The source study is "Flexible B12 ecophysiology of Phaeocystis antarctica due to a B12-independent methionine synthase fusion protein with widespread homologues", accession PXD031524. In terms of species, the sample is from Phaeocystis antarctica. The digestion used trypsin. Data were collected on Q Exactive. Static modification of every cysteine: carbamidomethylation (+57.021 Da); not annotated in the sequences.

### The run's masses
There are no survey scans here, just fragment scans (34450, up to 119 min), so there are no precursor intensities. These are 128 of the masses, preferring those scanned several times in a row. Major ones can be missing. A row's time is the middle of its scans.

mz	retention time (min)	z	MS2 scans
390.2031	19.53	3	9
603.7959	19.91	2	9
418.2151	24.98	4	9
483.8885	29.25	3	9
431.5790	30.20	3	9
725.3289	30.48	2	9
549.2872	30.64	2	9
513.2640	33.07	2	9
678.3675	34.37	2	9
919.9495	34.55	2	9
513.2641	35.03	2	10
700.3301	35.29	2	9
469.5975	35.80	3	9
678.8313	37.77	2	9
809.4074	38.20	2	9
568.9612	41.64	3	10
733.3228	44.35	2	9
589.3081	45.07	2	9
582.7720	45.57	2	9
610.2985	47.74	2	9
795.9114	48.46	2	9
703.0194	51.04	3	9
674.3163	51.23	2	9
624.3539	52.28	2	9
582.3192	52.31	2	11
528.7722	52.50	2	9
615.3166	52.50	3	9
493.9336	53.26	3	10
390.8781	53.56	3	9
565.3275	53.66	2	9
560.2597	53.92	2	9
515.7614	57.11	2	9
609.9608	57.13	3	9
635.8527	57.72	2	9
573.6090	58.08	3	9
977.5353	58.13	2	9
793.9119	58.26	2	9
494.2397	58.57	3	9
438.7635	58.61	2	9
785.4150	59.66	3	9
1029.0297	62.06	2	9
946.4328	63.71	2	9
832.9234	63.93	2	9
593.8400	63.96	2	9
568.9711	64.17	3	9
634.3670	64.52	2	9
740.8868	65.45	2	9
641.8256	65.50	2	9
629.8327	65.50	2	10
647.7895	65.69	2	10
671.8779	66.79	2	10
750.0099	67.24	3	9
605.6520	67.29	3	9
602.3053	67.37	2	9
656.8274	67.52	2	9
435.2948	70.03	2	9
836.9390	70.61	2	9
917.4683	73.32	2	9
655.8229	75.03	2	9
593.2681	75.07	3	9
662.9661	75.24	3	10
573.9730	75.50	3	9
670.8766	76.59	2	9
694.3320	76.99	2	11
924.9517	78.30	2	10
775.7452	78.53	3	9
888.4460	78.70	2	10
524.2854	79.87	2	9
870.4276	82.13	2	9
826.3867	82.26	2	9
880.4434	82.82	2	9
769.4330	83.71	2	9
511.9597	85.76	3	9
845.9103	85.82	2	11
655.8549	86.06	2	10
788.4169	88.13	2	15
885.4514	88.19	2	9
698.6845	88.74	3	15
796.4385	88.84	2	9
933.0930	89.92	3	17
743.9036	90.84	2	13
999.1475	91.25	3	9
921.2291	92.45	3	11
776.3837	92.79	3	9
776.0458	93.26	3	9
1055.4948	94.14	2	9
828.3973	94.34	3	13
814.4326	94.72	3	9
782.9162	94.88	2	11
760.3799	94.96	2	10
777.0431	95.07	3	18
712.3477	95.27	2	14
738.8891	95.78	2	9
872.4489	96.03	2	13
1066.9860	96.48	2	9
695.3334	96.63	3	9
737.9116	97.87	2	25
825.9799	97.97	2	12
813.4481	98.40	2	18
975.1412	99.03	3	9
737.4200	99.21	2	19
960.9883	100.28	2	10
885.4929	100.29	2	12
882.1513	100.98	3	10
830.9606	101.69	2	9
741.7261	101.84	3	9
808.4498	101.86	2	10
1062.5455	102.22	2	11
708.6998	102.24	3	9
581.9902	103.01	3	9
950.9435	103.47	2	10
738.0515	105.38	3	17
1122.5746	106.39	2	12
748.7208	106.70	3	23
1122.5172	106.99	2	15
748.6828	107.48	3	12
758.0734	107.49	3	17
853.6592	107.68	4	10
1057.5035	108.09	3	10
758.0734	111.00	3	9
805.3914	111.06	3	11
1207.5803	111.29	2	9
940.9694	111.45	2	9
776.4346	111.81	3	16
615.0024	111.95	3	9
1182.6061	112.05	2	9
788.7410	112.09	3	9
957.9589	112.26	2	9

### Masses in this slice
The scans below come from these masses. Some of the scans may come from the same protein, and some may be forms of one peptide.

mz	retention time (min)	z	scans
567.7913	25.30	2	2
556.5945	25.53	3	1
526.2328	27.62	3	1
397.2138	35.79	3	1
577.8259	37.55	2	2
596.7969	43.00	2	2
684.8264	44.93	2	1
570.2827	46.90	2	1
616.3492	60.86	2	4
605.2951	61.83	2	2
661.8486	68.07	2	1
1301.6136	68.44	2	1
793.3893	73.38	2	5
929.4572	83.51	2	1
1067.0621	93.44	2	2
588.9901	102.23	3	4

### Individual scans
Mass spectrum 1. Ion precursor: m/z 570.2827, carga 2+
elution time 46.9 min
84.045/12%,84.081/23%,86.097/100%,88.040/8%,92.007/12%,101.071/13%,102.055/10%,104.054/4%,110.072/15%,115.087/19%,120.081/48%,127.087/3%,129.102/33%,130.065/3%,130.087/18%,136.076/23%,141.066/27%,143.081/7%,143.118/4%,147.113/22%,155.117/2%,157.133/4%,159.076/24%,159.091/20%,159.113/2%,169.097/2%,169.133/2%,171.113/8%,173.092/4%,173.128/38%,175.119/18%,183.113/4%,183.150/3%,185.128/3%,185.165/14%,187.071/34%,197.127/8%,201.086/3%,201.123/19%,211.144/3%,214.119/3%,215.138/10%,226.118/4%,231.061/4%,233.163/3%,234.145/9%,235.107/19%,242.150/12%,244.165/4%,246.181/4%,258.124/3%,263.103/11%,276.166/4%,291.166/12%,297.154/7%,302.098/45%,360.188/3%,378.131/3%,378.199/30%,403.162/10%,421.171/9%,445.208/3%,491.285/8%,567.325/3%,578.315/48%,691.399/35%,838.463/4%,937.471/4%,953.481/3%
Peptide candidates:
1. ADDFISISGSK (0.99)
Peak identities: 86.097 is imm L/I, 120.081 is imm F, 578.315 is y6, 302.098 is b3, 173.128 is IS-28 internal, 691.399 is y7, 187.071 is b2, 129.102 is y1-18, 378.199 is y4, 159.076 is a2, 84.081 is imm K-17, 147.113 is y1, 235.107 is DF-28 internal, 201.123 is IS internal, 130.087 is y1-17, 291.166 is y3, 263.103 is DF internal, 234.145 is y2, 88.040 is imm D, 491.285 is y5, 183.113 is IS-18 internal, 231.061 is DD internal, 838.463 is y8, 378.131 is DDF internal, 360.188 is y4-18

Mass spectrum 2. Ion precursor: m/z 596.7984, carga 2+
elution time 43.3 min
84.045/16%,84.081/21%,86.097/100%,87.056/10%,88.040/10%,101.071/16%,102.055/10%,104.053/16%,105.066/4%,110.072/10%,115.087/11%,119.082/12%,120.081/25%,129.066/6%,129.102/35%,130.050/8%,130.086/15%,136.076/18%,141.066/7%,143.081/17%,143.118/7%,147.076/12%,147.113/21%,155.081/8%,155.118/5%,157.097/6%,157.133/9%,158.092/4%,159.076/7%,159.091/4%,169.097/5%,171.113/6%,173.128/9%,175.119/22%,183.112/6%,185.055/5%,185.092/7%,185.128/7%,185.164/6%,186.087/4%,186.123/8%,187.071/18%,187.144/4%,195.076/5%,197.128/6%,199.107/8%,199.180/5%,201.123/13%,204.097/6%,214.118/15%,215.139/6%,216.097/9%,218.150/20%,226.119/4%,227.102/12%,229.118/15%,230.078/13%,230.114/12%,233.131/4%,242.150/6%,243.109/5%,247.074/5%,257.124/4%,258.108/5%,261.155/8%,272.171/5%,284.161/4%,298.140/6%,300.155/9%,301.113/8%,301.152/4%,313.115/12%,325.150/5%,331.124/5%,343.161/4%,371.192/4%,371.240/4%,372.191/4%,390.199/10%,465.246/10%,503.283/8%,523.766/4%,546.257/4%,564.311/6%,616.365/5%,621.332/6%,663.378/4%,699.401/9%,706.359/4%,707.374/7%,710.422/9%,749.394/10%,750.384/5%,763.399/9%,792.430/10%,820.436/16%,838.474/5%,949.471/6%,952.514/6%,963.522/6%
Peptide candidates:
1. DNTVM[Oxidation]LLGDAK (0.99)
Peak identities: 86.097 is imm L/I, 129.102 is y1-18, 147.113 is y1, 84.081 is imm K-17, 218.150 is y2, 104.053 is imm M, 130.086 is y1-17, 230.078 is b2, 201.123 is y2-17, 313.115 is b3-18, 87.056 is imm N, 390.199 is y4, 88.040 is a1, 763.399 is y7, 699.401 is y7-64, 503.283 is y5, 963.522 is y9, 616.365 is y6, 331.124 is b3, 372.191 is y4-18

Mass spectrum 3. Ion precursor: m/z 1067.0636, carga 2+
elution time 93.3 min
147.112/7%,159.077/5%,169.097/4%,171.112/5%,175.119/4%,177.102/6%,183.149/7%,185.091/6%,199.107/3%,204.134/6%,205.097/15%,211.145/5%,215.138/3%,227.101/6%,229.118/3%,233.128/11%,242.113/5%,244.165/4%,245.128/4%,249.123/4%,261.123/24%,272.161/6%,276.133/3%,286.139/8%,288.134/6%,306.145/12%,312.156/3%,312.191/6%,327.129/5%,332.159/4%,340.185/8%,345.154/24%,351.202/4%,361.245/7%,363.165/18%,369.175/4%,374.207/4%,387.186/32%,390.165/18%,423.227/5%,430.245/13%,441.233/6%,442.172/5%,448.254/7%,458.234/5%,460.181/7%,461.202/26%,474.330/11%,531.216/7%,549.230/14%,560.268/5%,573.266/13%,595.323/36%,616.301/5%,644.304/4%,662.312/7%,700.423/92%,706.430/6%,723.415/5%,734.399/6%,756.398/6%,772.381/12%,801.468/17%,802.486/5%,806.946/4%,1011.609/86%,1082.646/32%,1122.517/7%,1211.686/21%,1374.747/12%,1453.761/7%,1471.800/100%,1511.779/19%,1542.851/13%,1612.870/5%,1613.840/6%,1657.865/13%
Peptide candidates:
1. GFTGIDAPYEAPLTPELTLK (0.99)
Peak identities: 1471.800 is y13, 700.423 is y6, 1011.609 is y9, 1082.646 is y10, 387.186 is TGID internal, 461.202 is APYE internal, 261.123 is PY internal, 345.154 is b4-18, 1211.686 is y11, 363.165 is b4, 390.165 is PYE internal, 801.468 is y7, 205.097 is b2, 1542.851 is y14, 1657.865 is y15, 573.266 is b6-18, 306.145 is b3, 1374.747 is y12, 474.330 is y4, 233.128 is PY-28 internal, 286.139 is GID internal, 340.185 is PEL internal, 361.245 is y3, 147.112 is y1, 662.312 is b7, 183.149 is PL-28 internal, 1122.517 is b11, 288.134 is b3-18, 272.161 is TGI internal, 227.101 is PE internal, 177.102 is a2, 441.233 is LTPE internal, 312.191 is PLT internal, 458.234 is b5-18, 171.112 is GI internal, 159.077 is TG internal, 211.145 is PL internal, 644.304 is b7-18, 169.097 is AP internal, 249.123 is FT internal, 332.159 is APY internal, 215.138 is LT internal, 199.107 is TP internal, 229.118 is ID internal

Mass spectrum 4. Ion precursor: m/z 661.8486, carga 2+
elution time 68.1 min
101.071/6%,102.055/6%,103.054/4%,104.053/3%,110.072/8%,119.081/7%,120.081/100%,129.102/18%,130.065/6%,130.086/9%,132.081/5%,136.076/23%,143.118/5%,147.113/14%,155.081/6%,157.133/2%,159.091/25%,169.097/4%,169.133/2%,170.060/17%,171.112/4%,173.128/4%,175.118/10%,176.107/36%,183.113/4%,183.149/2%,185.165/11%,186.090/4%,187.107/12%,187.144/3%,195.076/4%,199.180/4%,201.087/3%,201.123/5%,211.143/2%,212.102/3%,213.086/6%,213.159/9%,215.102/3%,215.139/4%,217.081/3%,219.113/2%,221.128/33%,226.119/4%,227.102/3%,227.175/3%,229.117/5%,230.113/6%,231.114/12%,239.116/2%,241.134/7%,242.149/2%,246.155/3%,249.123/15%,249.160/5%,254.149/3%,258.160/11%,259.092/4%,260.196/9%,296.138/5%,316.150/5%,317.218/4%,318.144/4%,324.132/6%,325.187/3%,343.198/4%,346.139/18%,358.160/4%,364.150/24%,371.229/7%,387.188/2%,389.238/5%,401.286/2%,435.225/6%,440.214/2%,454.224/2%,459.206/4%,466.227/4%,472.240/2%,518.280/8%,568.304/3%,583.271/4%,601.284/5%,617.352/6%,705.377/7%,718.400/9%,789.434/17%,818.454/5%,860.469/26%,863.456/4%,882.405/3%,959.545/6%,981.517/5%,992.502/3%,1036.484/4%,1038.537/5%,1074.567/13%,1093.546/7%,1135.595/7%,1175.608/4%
Peptide candidates:
1. FTDVAATVEELK (0.99)
Peak identities: 120.081 is imm F, 221.128 is a2, 860.469 is y8, 364.150 is b3, 129.102 is y1-18, 346.139 is b3-18, 789.434 is y7, 249.123 is b2, 147.113 is y1, 1074.567 is y10, 231.114 is b2-18, 187.107 is DV-28 internal, 718.400 is y6, 260.196 is y2, 130.086 is y1-17, 518.280 is y4, 371.229 is y3-18, 617.352 is y5, 959.545 is y9, 102.055 is imm E, 201.123 is TV internal, 389.238 is y3, 143.118 is VA-28 internal, 316.150 is TDV internal, 229.117 is VE internal, 358.160 is VEE internal, 259.092 is EE internal, 173.128 is TV-28 internal, 171.112 is VA internal, 459.206 is TVEE internal, 183.113 is TV-18 internal, 1175.608 is y11, 343.198 is VAAT internal, 215.102 is DV internal, 217.081 is TD internal, 387.188 is TDVA internal, 242.149 is VAA internal
Probably co-isolated: WPGYLSTAEGIK, 2+, precursor 661.34. Ions: 317.218 is y3, 705.377 is y7, 981.517 is y9, 1135.595 is y11

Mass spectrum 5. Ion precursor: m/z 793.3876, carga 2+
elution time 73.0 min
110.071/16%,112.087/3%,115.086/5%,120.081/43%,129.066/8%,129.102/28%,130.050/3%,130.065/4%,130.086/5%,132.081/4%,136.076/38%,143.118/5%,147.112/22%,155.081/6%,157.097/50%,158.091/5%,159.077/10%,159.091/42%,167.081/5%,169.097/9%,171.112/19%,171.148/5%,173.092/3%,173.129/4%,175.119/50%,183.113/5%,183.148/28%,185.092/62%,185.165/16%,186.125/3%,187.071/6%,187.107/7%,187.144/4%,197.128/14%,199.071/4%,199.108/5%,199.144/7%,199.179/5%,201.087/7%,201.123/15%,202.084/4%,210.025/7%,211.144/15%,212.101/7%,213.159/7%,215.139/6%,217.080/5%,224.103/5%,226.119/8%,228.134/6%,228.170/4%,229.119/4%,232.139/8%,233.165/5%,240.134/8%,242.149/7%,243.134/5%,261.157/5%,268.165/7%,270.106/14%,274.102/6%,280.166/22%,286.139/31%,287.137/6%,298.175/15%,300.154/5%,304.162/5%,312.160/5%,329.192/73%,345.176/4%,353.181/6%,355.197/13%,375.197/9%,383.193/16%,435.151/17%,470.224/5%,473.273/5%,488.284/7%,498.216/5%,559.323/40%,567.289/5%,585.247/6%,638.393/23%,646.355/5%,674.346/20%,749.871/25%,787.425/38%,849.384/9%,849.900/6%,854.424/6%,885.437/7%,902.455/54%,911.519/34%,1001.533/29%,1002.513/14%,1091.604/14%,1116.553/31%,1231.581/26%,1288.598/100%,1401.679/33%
Peptide candidates:
1. SPLGDDVDLDALAER (0.99)
Peak identities: 1288.598 is y12, 185.092 is b2, 902.455 is y8, 157.097 is a2, 175.119 is y1, 559.323 is y5, 787.425 is y7, 1401.679 is y13, 286.139 is LGD internal, 1116.553 is y10, 1001.533 is y9, 183.148 is PL-28 internal, 1231.581 is y11, 749.871 is y14(2+), 280.166 is b3-18, 674.346 is y6, 171.112 is LG internal, 383.193 is PLGD internal, 211.144 is PL internal, 201.123 is DL-28 internal, 298.175 is b3, 355.197 is b4, 159.077 is DA-28 internal, 375.197 is y3, 268.165 is PLG internal, 885.437 is y8-17, 488.284 is y4, 201.087 is AE internal, 585.247 is b6, 187.071 is DA internal, 287.137 is y2-17, 167.081 is b2-18, 158.091 is y1-17, 300.154 is LDA internal, 143.118 is LG-28 internal, 470.224 is b5, 498.216 is PLGDD internal, 304.162 is y2, 229.119 is DL internal, 112.087 is imm R-17, 173.092 is AE-28 internal

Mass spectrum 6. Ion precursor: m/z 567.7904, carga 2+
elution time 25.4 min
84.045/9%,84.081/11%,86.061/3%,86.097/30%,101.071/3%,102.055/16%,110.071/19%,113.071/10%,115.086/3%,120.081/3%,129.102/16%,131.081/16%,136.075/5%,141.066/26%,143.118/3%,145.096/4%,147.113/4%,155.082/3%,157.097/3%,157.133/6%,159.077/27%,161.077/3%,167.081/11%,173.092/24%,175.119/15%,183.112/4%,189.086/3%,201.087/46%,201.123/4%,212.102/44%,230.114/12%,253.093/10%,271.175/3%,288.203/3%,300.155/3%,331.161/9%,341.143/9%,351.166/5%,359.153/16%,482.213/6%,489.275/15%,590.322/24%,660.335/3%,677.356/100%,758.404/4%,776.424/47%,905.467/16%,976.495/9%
Peptide candidates: unidentified

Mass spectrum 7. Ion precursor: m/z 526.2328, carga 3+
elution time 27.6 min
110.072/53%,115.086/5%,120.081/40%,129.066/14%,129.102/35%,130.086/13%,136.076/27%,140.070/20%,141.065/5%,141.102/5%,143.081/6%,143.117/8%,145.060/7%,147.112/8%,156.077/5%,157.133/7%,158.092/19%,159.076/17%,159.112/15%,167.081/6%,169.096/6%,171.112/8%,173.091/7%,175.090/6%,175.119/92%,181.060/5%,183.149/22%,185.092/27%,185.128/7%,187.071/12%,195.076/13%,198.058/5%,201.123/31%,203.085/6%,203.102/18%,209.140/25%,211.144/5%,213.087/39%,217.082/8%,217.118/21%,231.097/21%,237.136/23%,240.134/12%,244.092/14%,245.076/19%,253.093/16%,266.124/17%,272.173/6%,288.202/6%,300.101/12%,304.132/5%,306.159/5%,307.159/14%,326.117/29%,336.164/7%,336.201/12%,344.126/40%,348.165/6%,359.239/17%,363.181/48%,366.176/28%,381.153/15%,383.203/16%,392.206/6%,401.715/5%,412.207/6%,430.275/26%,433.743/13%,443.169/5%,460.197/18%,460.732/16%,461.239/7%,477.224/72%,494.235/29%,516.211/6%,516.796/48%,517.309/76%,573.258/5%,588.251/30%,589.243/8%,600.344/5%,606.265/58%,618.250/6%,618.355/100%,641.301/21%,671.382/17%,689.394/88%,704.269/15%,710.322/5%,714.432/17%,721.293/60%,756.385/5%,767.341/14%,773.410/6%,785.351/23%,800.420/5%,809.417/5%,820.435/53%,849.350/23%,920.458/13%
Peptide candidates:
1. LDHQFSGADENGMR (0.99)
Peak identities: 175.119 is y1, 477.224 is y4, 721.293 is y6, 606.265 is y5, 110.072 is imm H, 363.181 is y3, 120.081 is imm F, 201.123 is a2, 588.251 is y5-18, 494.235 is b4, 366.176 is b3, 849.350 is y8, 785.351 is b7, 641.301 is b5, 158.092 is y1-17, 460.197 is y4-17, 704.269 is y6-17, 381.153 is DHQ internal, 767.341 is b7-18, 244.092 is GAD internal, 589.243 is y5-17, 348.165 is b3-18, 306.159 is y2, 710.322 is b6-18

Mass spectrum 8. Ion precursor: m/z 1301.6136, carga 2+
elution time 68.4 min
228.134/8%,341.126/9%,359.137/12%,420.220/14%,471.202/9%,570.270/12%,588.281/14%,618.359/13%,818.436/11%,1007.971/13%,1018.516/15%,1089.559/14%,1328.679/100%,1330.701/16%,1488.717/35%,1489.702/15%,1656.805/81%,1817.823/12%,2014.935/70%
Peptide candidates:
1. AGVVTCPTCPACPAAAAEAEVVSSAR (0.90)
Peak identities: 1328.679 is y14, 1656.805 is y17, 2014.935 is y20, 1488.717 is y15, 1018.516 is y10, 1089.559 is y11, 420.220 is y4, 588.281 is b6, 1007.971 is y20(2+), 618.359 is y6, 359.137 is TCP internal, 570.270 is b6-18, 818.436 is y8, 341.126 is TCP-18 internal, 228.134 is b3

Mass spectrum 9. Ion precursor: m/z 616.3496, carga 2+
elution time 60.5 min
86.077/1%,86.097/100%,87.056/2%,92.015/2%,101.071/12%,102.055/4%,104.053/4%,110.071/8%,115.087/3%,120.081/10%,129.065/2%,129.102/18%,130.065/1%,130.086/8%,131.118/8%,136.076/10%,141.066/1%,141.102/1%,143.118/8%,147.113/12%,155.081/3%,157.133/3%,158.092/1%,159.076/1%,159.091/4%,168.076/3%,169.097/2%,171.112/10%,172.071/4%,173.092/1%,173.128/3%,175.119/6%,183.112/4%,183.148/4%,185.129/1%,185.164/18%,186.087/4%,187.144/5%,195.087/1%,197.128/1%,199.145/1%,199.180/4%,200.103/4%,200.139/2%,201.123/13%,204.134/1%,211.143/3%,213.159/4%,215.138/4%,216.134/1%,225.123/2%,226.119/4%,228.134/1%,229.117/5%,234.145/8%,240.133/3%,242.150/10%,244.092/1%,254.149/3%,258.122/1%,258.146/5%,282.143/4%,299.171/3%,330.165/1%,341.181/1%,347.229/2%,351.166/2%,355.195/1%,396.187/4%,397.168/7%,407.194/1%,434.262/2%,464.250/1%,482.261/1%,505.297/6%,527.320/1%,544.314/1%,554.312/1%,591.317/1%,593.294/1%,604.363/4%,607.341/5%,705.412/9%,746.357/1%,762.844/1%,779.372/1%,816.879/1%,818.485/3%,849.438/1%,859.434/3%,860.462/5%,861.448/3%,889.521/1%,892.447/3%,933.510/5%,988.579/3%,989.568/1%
Peptide candidates:
1. QGLDITVASISK (0.99)
Peak identities: 86.097 is imm L/I, 129.102 is y1-18, 201.123 is TV internal, 147.113 is y1, 101.071 is a1, 171.112 is GL internal, 705.412 is y7, 234.145 is y2, 130.086 is y1-17, 143.118 is GL-28 internal, 397.168 is b4-17, 505.297 is y5, 607.341 is prec-18(2+), 229.117 is LD internal, 187.144 is IT-28 internal, 258.146 is VAS internal, 215.138 is IT internal, 282.143 is b3-17, 183.112 is TV-18 internal, 186.087 is b2, 396.187 is b4-18, 604.363 is y6, 168.076 is b2-18, 240.133 is VAS-18 internal, 299.171 is b3, 173.128 is TV-28 internal, 347.229 is y3, 434.262 is y4, 216.134 is y2-18, 141.066 is AS-18 internal, 197.128 is IT-18 internal, 159.076 is AS internal, 330.165 is DIT internal, 158.092 is a2

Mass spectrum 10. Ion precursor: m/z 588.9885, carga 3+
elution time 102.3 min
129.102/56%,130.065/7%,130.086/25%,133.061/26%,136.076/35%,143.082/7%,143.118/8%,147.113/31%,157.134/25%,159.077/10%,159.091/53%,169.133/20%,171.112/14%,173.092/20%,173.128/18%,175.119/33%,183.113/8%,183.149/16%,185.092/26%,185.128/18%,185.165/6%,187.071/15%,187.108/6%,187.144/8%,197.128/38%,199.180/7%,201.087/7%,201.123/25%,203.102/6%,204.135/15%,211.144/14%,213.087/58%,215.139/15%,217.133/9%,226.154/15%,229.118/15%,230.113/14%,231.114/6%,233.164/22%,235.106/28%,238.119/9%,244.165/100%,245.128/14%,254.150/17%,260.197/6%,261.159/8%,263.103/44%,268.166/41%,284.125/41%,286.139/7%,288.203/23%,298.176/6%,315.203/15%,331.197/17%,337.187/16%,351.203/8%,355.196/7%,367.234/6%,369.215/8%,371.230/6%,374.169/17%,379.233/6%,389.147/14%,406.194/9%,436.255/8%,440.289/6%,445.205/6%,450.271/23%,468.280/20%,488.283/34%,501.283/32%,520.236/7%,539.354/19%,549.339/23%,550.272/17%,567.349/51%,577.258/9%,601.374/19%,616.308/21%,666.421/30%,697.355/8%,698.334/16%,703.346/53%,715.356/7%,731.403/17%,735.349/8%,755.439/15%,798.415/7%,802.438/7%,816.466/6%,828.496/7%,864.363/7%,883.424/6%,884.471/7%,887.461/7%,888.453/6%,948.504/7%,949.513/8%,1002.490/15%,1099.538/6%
Peptide candidates:
1. VPVASLVPDALSDWAPK (0.98)
Peak identities: 244.165 is y2, 129.102 is y1-18, 159.091 is imm W, 703.346 is y6, 567.349 is b6, 268.166 is PVA internal, 284.125 is PDA internal, 197.128 is b2, 501.283 is y4, 147.113 is y1, 666.421 is b7, 130.086 is y1-17, 549.339 is b6-18, 616.308 is y5, 169.133 is a2, 468.280 is PVASL internal, 539.354 is a6, 550.272 is y10(2+), 226.154 is y2-18, 1002.490 is y9, 315.203 is y3, 389.147 is SDW internal, 436.255 is b5-18, 798.415 is y7-18, 887.461 is y8, 355.196 is PVAS internal, 371.230 is VASL internal, 1099.538 is y10, 367.234 is b4, 298.176 is y3-17

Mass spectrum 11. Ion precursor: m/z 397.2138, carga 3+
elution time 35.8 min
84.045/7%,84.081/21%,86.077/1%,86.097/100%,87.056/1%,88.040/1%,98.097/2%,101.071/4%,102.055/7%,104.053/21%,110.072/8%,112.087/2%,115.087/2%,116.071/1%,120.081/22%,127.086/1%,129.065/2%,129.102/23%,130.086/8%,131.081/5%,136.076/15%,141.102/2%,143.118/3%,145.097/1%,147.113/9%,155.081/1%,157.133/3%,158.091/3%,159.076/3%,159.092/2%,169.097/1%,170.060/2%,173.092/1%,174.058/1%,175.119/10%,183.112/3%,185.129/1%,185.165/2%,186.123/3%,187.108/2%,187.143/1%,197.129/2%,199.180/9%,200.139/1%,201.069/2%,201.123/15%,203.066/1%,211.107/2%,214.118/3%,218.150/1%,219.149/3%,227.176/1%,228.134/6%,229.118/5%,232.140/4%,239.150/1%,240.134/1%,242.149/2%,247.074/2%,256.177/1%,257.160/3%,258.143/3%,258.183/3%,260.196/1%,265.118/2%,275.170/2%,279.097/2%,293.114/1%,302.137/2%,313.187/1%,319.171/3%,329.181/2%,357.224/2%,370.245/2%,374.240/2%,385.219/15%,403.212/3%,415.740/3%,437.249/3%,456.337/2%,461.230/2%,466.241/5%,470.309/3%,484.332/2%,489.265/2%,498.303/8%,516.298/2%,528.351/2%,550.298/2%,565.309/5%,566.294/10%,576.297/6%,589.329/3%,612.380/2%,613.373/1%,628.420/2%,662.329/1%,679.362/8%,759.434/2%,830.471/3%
Peptide candidates:
1. TAADAAAKEAAAK isolated at M+1 (0.90)
Peak identities: 129.102 is y1-18, 84.081 is imm K-17, 201.123 is y2-17, 147.113 is y1, 130.086 is y1-17, 84.045 is imm E-18, 102.055 is imm E, 415.740 is y9(2+), 830.471 is y9, 759.434 is y8, 489.265 is y5, 145.097 is y3(2+), 88.040 is imm D, 173.092 is b2, 155.081 is b2-18, 200.139 is y2-18, 218.150 is y2

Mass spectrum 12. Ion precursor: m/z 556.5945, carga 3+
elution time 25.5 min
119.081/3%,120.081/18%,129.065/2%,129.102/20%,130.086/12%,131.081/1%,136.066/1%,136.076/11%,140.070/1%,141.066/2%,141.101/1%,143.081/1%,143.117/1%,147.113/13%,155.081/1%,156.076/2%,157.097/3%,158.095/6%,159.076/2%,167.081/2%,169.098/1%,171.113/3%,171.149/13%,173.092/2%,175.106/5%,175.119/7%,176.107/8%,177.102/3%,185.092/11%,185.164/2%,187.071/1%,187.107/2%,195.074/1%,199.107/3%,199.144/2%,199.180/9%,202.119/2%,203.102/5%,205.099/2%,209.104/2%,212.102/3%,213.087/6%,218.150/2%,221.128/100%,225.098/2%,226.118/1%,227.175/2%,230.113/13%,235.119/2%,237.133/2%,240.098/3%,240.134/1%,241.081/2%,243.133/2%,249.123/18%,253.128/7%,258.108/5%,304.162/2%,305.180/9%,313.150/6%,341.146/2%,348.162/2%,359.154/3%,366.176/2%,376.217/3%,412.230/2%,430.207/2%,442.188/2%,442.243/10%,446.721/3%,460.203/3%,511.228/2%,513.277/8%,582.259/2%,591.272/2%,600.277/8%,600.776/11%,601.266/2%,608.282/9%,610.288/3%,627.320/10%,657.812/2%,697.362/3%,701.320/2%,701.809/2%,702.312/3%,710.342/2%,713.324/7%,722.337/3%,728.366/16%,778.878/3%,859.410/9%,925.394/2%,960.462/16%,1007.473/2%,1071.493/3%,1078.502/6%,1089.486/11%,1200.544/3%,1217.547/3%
Peptide candidates:
1. TFTTQETMTNAHSAK (0.99)
Peak identities: 221.128 is a2, 129.102 is y1-18, 249.123 is b2, 120.081 is imm F, 728.366 is y7, 960.462 is y9, 230.113 is TQ internal, 147.113 is y1, 130.086 is y1-17, 185.092 is TT-18 internal, 1089.486 is y10, 600.776 is y11-17(2+), 442.243 is y4, 627.320 is y6, 859.410 is y8, 305.180 is y3, 513.277 is y5, 600.277 is y11-18(2+), 203.102 is TT internal, 175.106 is TT-28 internal, 258.108 is QE internal, 240.098 is QE-18 internal, 212.102 is TQ-18 internal, 460.203 is TTQE internal, 1071.493 is y10-18, 1217.547 is y11, 702.312 is y13-17(2+)+i, 610.288 is y6-17, 1200.544 is y11-17, 359.154 is TQE internal, 341.146 is TQE-18 internal, 159.076 is SA internal, 218.150 is y2, 701.809 is y13-17(2+), 701.320 is y13-18(2+), 430.207 is y8(2+), 225.098 is HS internal, 209.104 is AH internal, 141.066 is SA-18 internal, 202.119 is TQ-28 internal, 131.081 is SA-28 internal

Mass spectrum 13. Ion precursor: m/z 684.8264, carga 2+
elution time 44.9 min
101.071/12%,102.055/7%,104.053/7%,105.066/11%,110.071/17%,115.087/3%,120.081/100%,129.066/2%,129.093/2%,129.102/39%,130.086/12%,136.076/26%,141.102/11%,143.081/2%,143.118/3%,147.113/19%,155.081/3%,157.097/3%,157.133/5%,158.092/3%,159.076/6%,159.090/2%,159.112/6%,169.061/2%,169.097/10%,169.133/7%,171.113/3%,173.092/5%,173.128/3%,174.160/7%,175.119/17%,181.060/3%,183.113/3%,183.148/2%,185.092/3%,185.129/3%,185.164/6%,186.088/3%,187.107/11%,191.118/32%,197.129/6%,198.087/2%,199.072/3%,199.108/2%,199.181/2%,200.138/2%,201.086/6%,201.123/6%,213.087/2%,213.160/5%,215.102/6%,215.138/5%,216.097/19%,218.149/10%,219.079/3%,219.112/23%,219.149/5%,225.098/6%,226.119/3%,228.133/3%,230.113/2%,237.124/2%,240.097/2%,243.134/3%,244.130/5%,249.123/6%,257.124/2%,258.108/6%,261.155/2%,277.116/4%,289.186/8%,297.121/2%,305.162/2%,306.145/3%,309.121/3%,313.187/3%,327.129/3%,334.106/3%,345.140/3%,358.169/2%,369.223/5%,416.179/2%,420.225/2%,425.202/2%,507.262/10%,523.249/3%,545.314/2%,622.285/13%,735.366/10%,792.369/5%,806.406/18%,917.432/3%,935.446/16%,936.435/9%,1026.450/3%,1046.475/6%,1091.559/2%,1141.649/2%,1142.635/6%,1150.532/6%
Peptide candidates:
1. FASQEALDSMAAK (0.99)
Peak identities: 120.081 is imm F, 129.102 is y1-18, 191.118 is a2, 219.112 is b2, 147.113 is y1, 216.097 is SQ internal, 806.406 is y8, 935.446 is y9, 622.285 is y6, 101.071 is imm Q, 130.086 is y1-17, 218.149 is y2, 735.366 is y7, 507.262 is y5, 289.186 is y3, 102.055 is imm E, 104.053 is imm M, 201.123 is y2-17, 1150.532 is y11, 201.086 is EA internal, 1046.475 is y10-17, 159.076 is AS internal, 258.108 is QE internal, 157.133 is AL-28 internal, 173.092 is EA-28 internal, 523.249 is y10-18(2+), 115.087 is AA-28 internal, 185.129 is AL internal, 306.145 is b3, 327.129 is SQE-18 internal, 917.432 is y9-18, 219.079 is SM internal, 334.106 is DSM internal, 345.140 is SQE internal, 240.097 is QE-18 internal, 143.081 is AA internal, 198.087 is SQ-18 internal, 200.138 is y2-18, 416.179 is ASQE internal, 230.113 is QE-28 internal, 420.225 is y4

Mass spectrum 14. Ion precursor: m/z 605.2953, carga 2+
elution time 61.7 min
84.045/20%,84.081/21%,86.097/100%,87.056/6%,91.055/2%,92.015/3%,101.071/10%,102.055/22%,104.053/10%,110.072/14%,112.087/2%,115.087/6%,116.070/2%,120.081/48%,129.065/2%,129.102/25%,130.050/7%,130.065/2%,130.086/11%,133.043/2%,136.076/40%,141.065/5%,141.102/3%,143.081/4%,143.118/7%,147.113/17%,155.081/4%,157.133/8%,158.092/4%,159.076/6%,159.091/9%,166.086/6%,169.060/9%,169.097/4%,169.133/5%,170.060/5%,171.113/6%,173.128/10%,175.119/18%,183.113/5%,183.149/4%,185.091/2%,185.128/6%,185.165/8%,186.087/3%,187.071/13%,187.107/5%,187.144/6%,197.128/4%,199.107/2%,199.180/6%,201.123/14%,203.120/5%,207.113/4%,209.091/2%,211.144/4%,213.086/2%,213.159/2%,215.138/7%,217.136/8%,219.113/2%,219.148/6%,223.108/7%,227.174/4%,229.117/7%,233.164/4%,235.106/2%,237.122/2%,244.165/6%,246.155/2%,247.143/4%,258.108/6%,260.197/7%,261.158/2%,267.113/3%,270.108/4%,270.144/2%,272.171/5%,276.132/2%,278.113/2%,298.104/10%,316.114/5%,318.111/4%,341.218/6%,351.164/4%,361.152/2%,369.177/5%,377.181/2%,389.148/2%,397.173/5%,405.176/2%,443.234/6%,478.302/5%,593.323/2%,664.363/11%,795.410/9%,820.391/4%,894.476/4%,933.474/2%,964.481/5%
Peptide candidates:
1. EGEVMADAFIK (0.99)
Peak identities: 86.097 is imm L/I, 120.081 is imm F, 129.102 is y1-18, 102.055 is a1, 84.081 is imm K-17, 84.045 is imm E-18, 147.113 is y1, 187.071 is b2, 664.363 is y6, 130.086 is y1-17, 104.053 is imm M, 298.104 is b3-18, 169.060 is b2-18, 795.410 is y7, 260.197 is y2, 159.076 is a2, 258.108 is ADA internal, 397.173 is b4-18, 478.302 is y4, 316.114 is b3, 894.476 is y8, 318.111 is MAD internal, 405.176 is ADAF internal, 389.148 is MADA internal, 593.323 is y5

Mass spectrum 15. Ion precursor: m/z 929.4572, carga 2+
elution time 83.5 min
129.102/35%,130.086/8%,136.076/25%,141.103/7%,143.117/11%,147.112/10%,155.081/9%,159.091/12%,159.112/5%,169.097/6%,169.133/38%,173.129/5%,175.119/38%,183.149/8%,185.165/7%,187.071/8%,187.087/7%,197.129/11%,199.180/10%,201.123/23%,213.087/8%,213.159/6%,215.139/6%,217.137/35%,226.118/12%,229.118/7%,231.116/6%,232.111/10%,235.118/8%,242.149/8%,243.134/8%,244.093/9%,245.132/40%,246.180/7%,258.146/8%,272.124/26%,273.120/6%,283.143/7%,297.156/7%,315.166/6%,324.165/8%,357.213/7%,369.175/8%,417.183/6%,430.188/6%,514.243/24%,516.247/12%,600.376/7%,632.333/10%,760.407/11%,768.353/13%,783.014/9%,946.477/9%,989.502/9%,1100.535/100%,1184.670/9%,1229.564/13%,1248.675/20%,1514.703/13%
Peptide candidates:
1. LMVGDLEPNEGAGELWK (0.99)
Peak identities: 1100.535 is y10, 245.132 is b2, 129.102 is y1-18, 217.137 is a2, 272.124 is VGD internal, 1229.564 is y11, 1514.703 is y14, 159.091 is imm W, 516.247 is b5, 760.407 is y7, 632.333 is y5, 147.112 is y1, 130.086 is y1-17

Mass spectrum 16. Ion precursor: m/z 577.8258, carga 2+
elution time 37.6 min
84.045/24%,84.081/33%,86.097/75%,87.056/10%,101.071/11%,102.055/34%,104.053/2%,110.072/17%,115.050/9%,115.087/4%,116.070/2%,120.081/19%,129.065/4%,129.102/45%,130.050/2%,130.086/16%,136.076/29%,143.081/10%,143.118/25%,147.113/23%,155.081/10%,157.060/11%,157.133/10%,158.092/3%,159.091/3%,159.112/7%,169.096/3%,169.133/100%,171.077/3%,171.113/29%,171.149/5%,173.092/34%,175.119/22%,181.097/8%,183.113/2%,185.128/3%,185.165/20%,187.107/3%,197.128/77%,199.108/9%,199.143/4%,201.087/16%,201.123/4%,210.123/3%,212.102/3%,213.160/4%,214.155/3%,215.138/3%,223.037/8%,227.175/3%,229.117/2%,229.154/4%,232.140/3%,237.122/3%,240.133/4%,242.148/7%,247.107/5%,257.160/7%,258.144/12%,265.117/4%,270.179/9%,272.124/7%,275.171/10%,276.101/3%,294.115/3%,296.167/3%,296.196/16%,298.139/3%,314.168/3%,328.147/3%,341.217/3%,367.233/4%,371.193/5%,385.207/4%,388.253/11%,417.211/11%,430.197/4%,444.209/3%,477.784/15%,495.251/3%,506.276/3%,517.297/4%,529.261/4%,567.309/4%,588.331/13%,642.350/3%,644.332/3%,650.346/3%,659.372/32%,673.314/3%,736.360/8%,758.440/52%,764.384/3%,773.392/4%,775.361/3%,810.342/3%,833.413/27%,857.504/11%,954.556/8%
Peptide candidates:
1. AEPVVAAELQK (0.99)
Peak identities: 86.097 is imm L/I, 758.440 is y7, 129.102 is y1-18, 173.092 is a2, 102.055 is imm E, 84.081 is imm K-17, 659.372 is y6, 84.045 is imm E-18, 147.113 is y1, 130.086 is y1-17, 296.196 is PVV internal, 201.087 is b2, 477.784 is y9(2+), 588.331 is y5, 258.144 is y2-17, 388.253 is y3, 101.071 is imm Q, 857.504 is y8, 275.171 is y2, 270.179 is VVA internal, 954.556 is y9, 257.160 is y2-18, 272.124 is AAE internal, 242.148 is VAA internal, 371.193 is ELQ internal, 367.233 is PVVA internal, 567.309 is b6, 385.207 is AAEL internal, 517.297 is y4, 298.139 is b3, 642.350 is y6-17, 314.168 is AEL internal, 341.217 is VVAA internal

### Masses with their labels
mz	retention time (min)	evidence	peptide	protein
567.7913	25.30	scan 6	not assigned	-
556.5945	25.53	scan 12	TFTTQETMTNAHSAK	Glucose-6-phosphate isomerase (A0A7S0ECF0)
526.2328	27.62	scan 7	LDHQFSGADENGMR	Thioredoxin domain-containing protein (A0A7S0NBC5)
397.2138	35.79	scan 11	TAADAAAKEAAAK isolated at M+1	Uncharacterized protein (A0A7S0I2T7)
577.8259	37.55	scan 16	AEPVVAAELQK	Glucose-6-phosphate isomerase (A0A7S0ECF0)
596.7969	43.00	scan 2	DNTVM[Oxidation]LLGDAK	proton-translocating NAD(P)(+) transhydrogenase (A0A7S0E390)
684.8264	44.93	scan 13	FASQEALDSMAAK	Uncharacterized protein (A0A7S0I2T7)
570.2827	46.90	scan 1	ADDFISISGSK	Adenylyl-sulfate kinase (A0A7S0HQZ9)
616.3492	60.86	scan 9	QGLDITVASISK	Homoserine dehydrogenase (A0A7S0HGW6)
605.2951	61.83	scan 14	EGEVMADAFIK	Homoserine dehydrogenase (A0A7S0HGW6)
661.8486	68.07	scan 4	FTDVAATVEELK	proton-translocating NAD(P)(+) transhydrogenase (A0A7S0E390)
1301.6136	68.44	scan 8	AGVVTCPTCPACPAAAAEAEVVSSAR	Adenylyl-sulfate kinase (A0A7S0HQZ9)
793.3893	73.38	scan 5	SPLGDDVDLDALAER	Vesicle-fusing ATPase (A0A7S0EHL0)
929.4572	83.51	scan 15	LMVGDLEPNEGAGELWK	ABC transporter domain-containing protein (A0A7S0EZM8)
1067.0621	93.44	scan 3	GFTGIDAPYEAPLTPELTLK	Adenylyl-sulfate kinase (A0A7S0HQZ9)
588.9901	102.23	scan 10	VPVASLVPDALSDWAPK	Homoserine dehydrogenase (A0A7S0HGW6)

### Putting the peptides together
- Scans 1, 3 and 8: 3 peptides of Adenylyl-sulfate kinase (PANT1444_LOCUS11731, A0A7S0HQZ9). These scans cover residues 140-165, 335-354 and 770-780 of its 1090 residues.
- Scans 2 and 4: 2 peptides of proton-translocating NAD(P)(+) transhydrogenase (PANT1444_LOCUS2864, A0A7S0E390). These scans cover residues 554-565 and 703-713 of its 725 residues.
- Scans 9, 10 and 14: 3 peptides of Homoserine dehydrogenase (PANT1444_LOCUS6602, A0A7S0HGW6). These scans cover residues 83-94 and 300-327 of its 425 residues.
- Scans 11 and 13: 2 peptides of Uncharacterized protein (PANT1444_LOCUS19809, A0A7S0I2T7). These scans cover residues 101-113 and 285-297 of its 481 residues.
- Scans 12 and 16: 2 peptides of Glucose-6-phosphate isomerase (PANT1444_LOCUS5471, A0A7S0ECF0). These scans cover residues 207-221 and 434-444 of its 551 residues.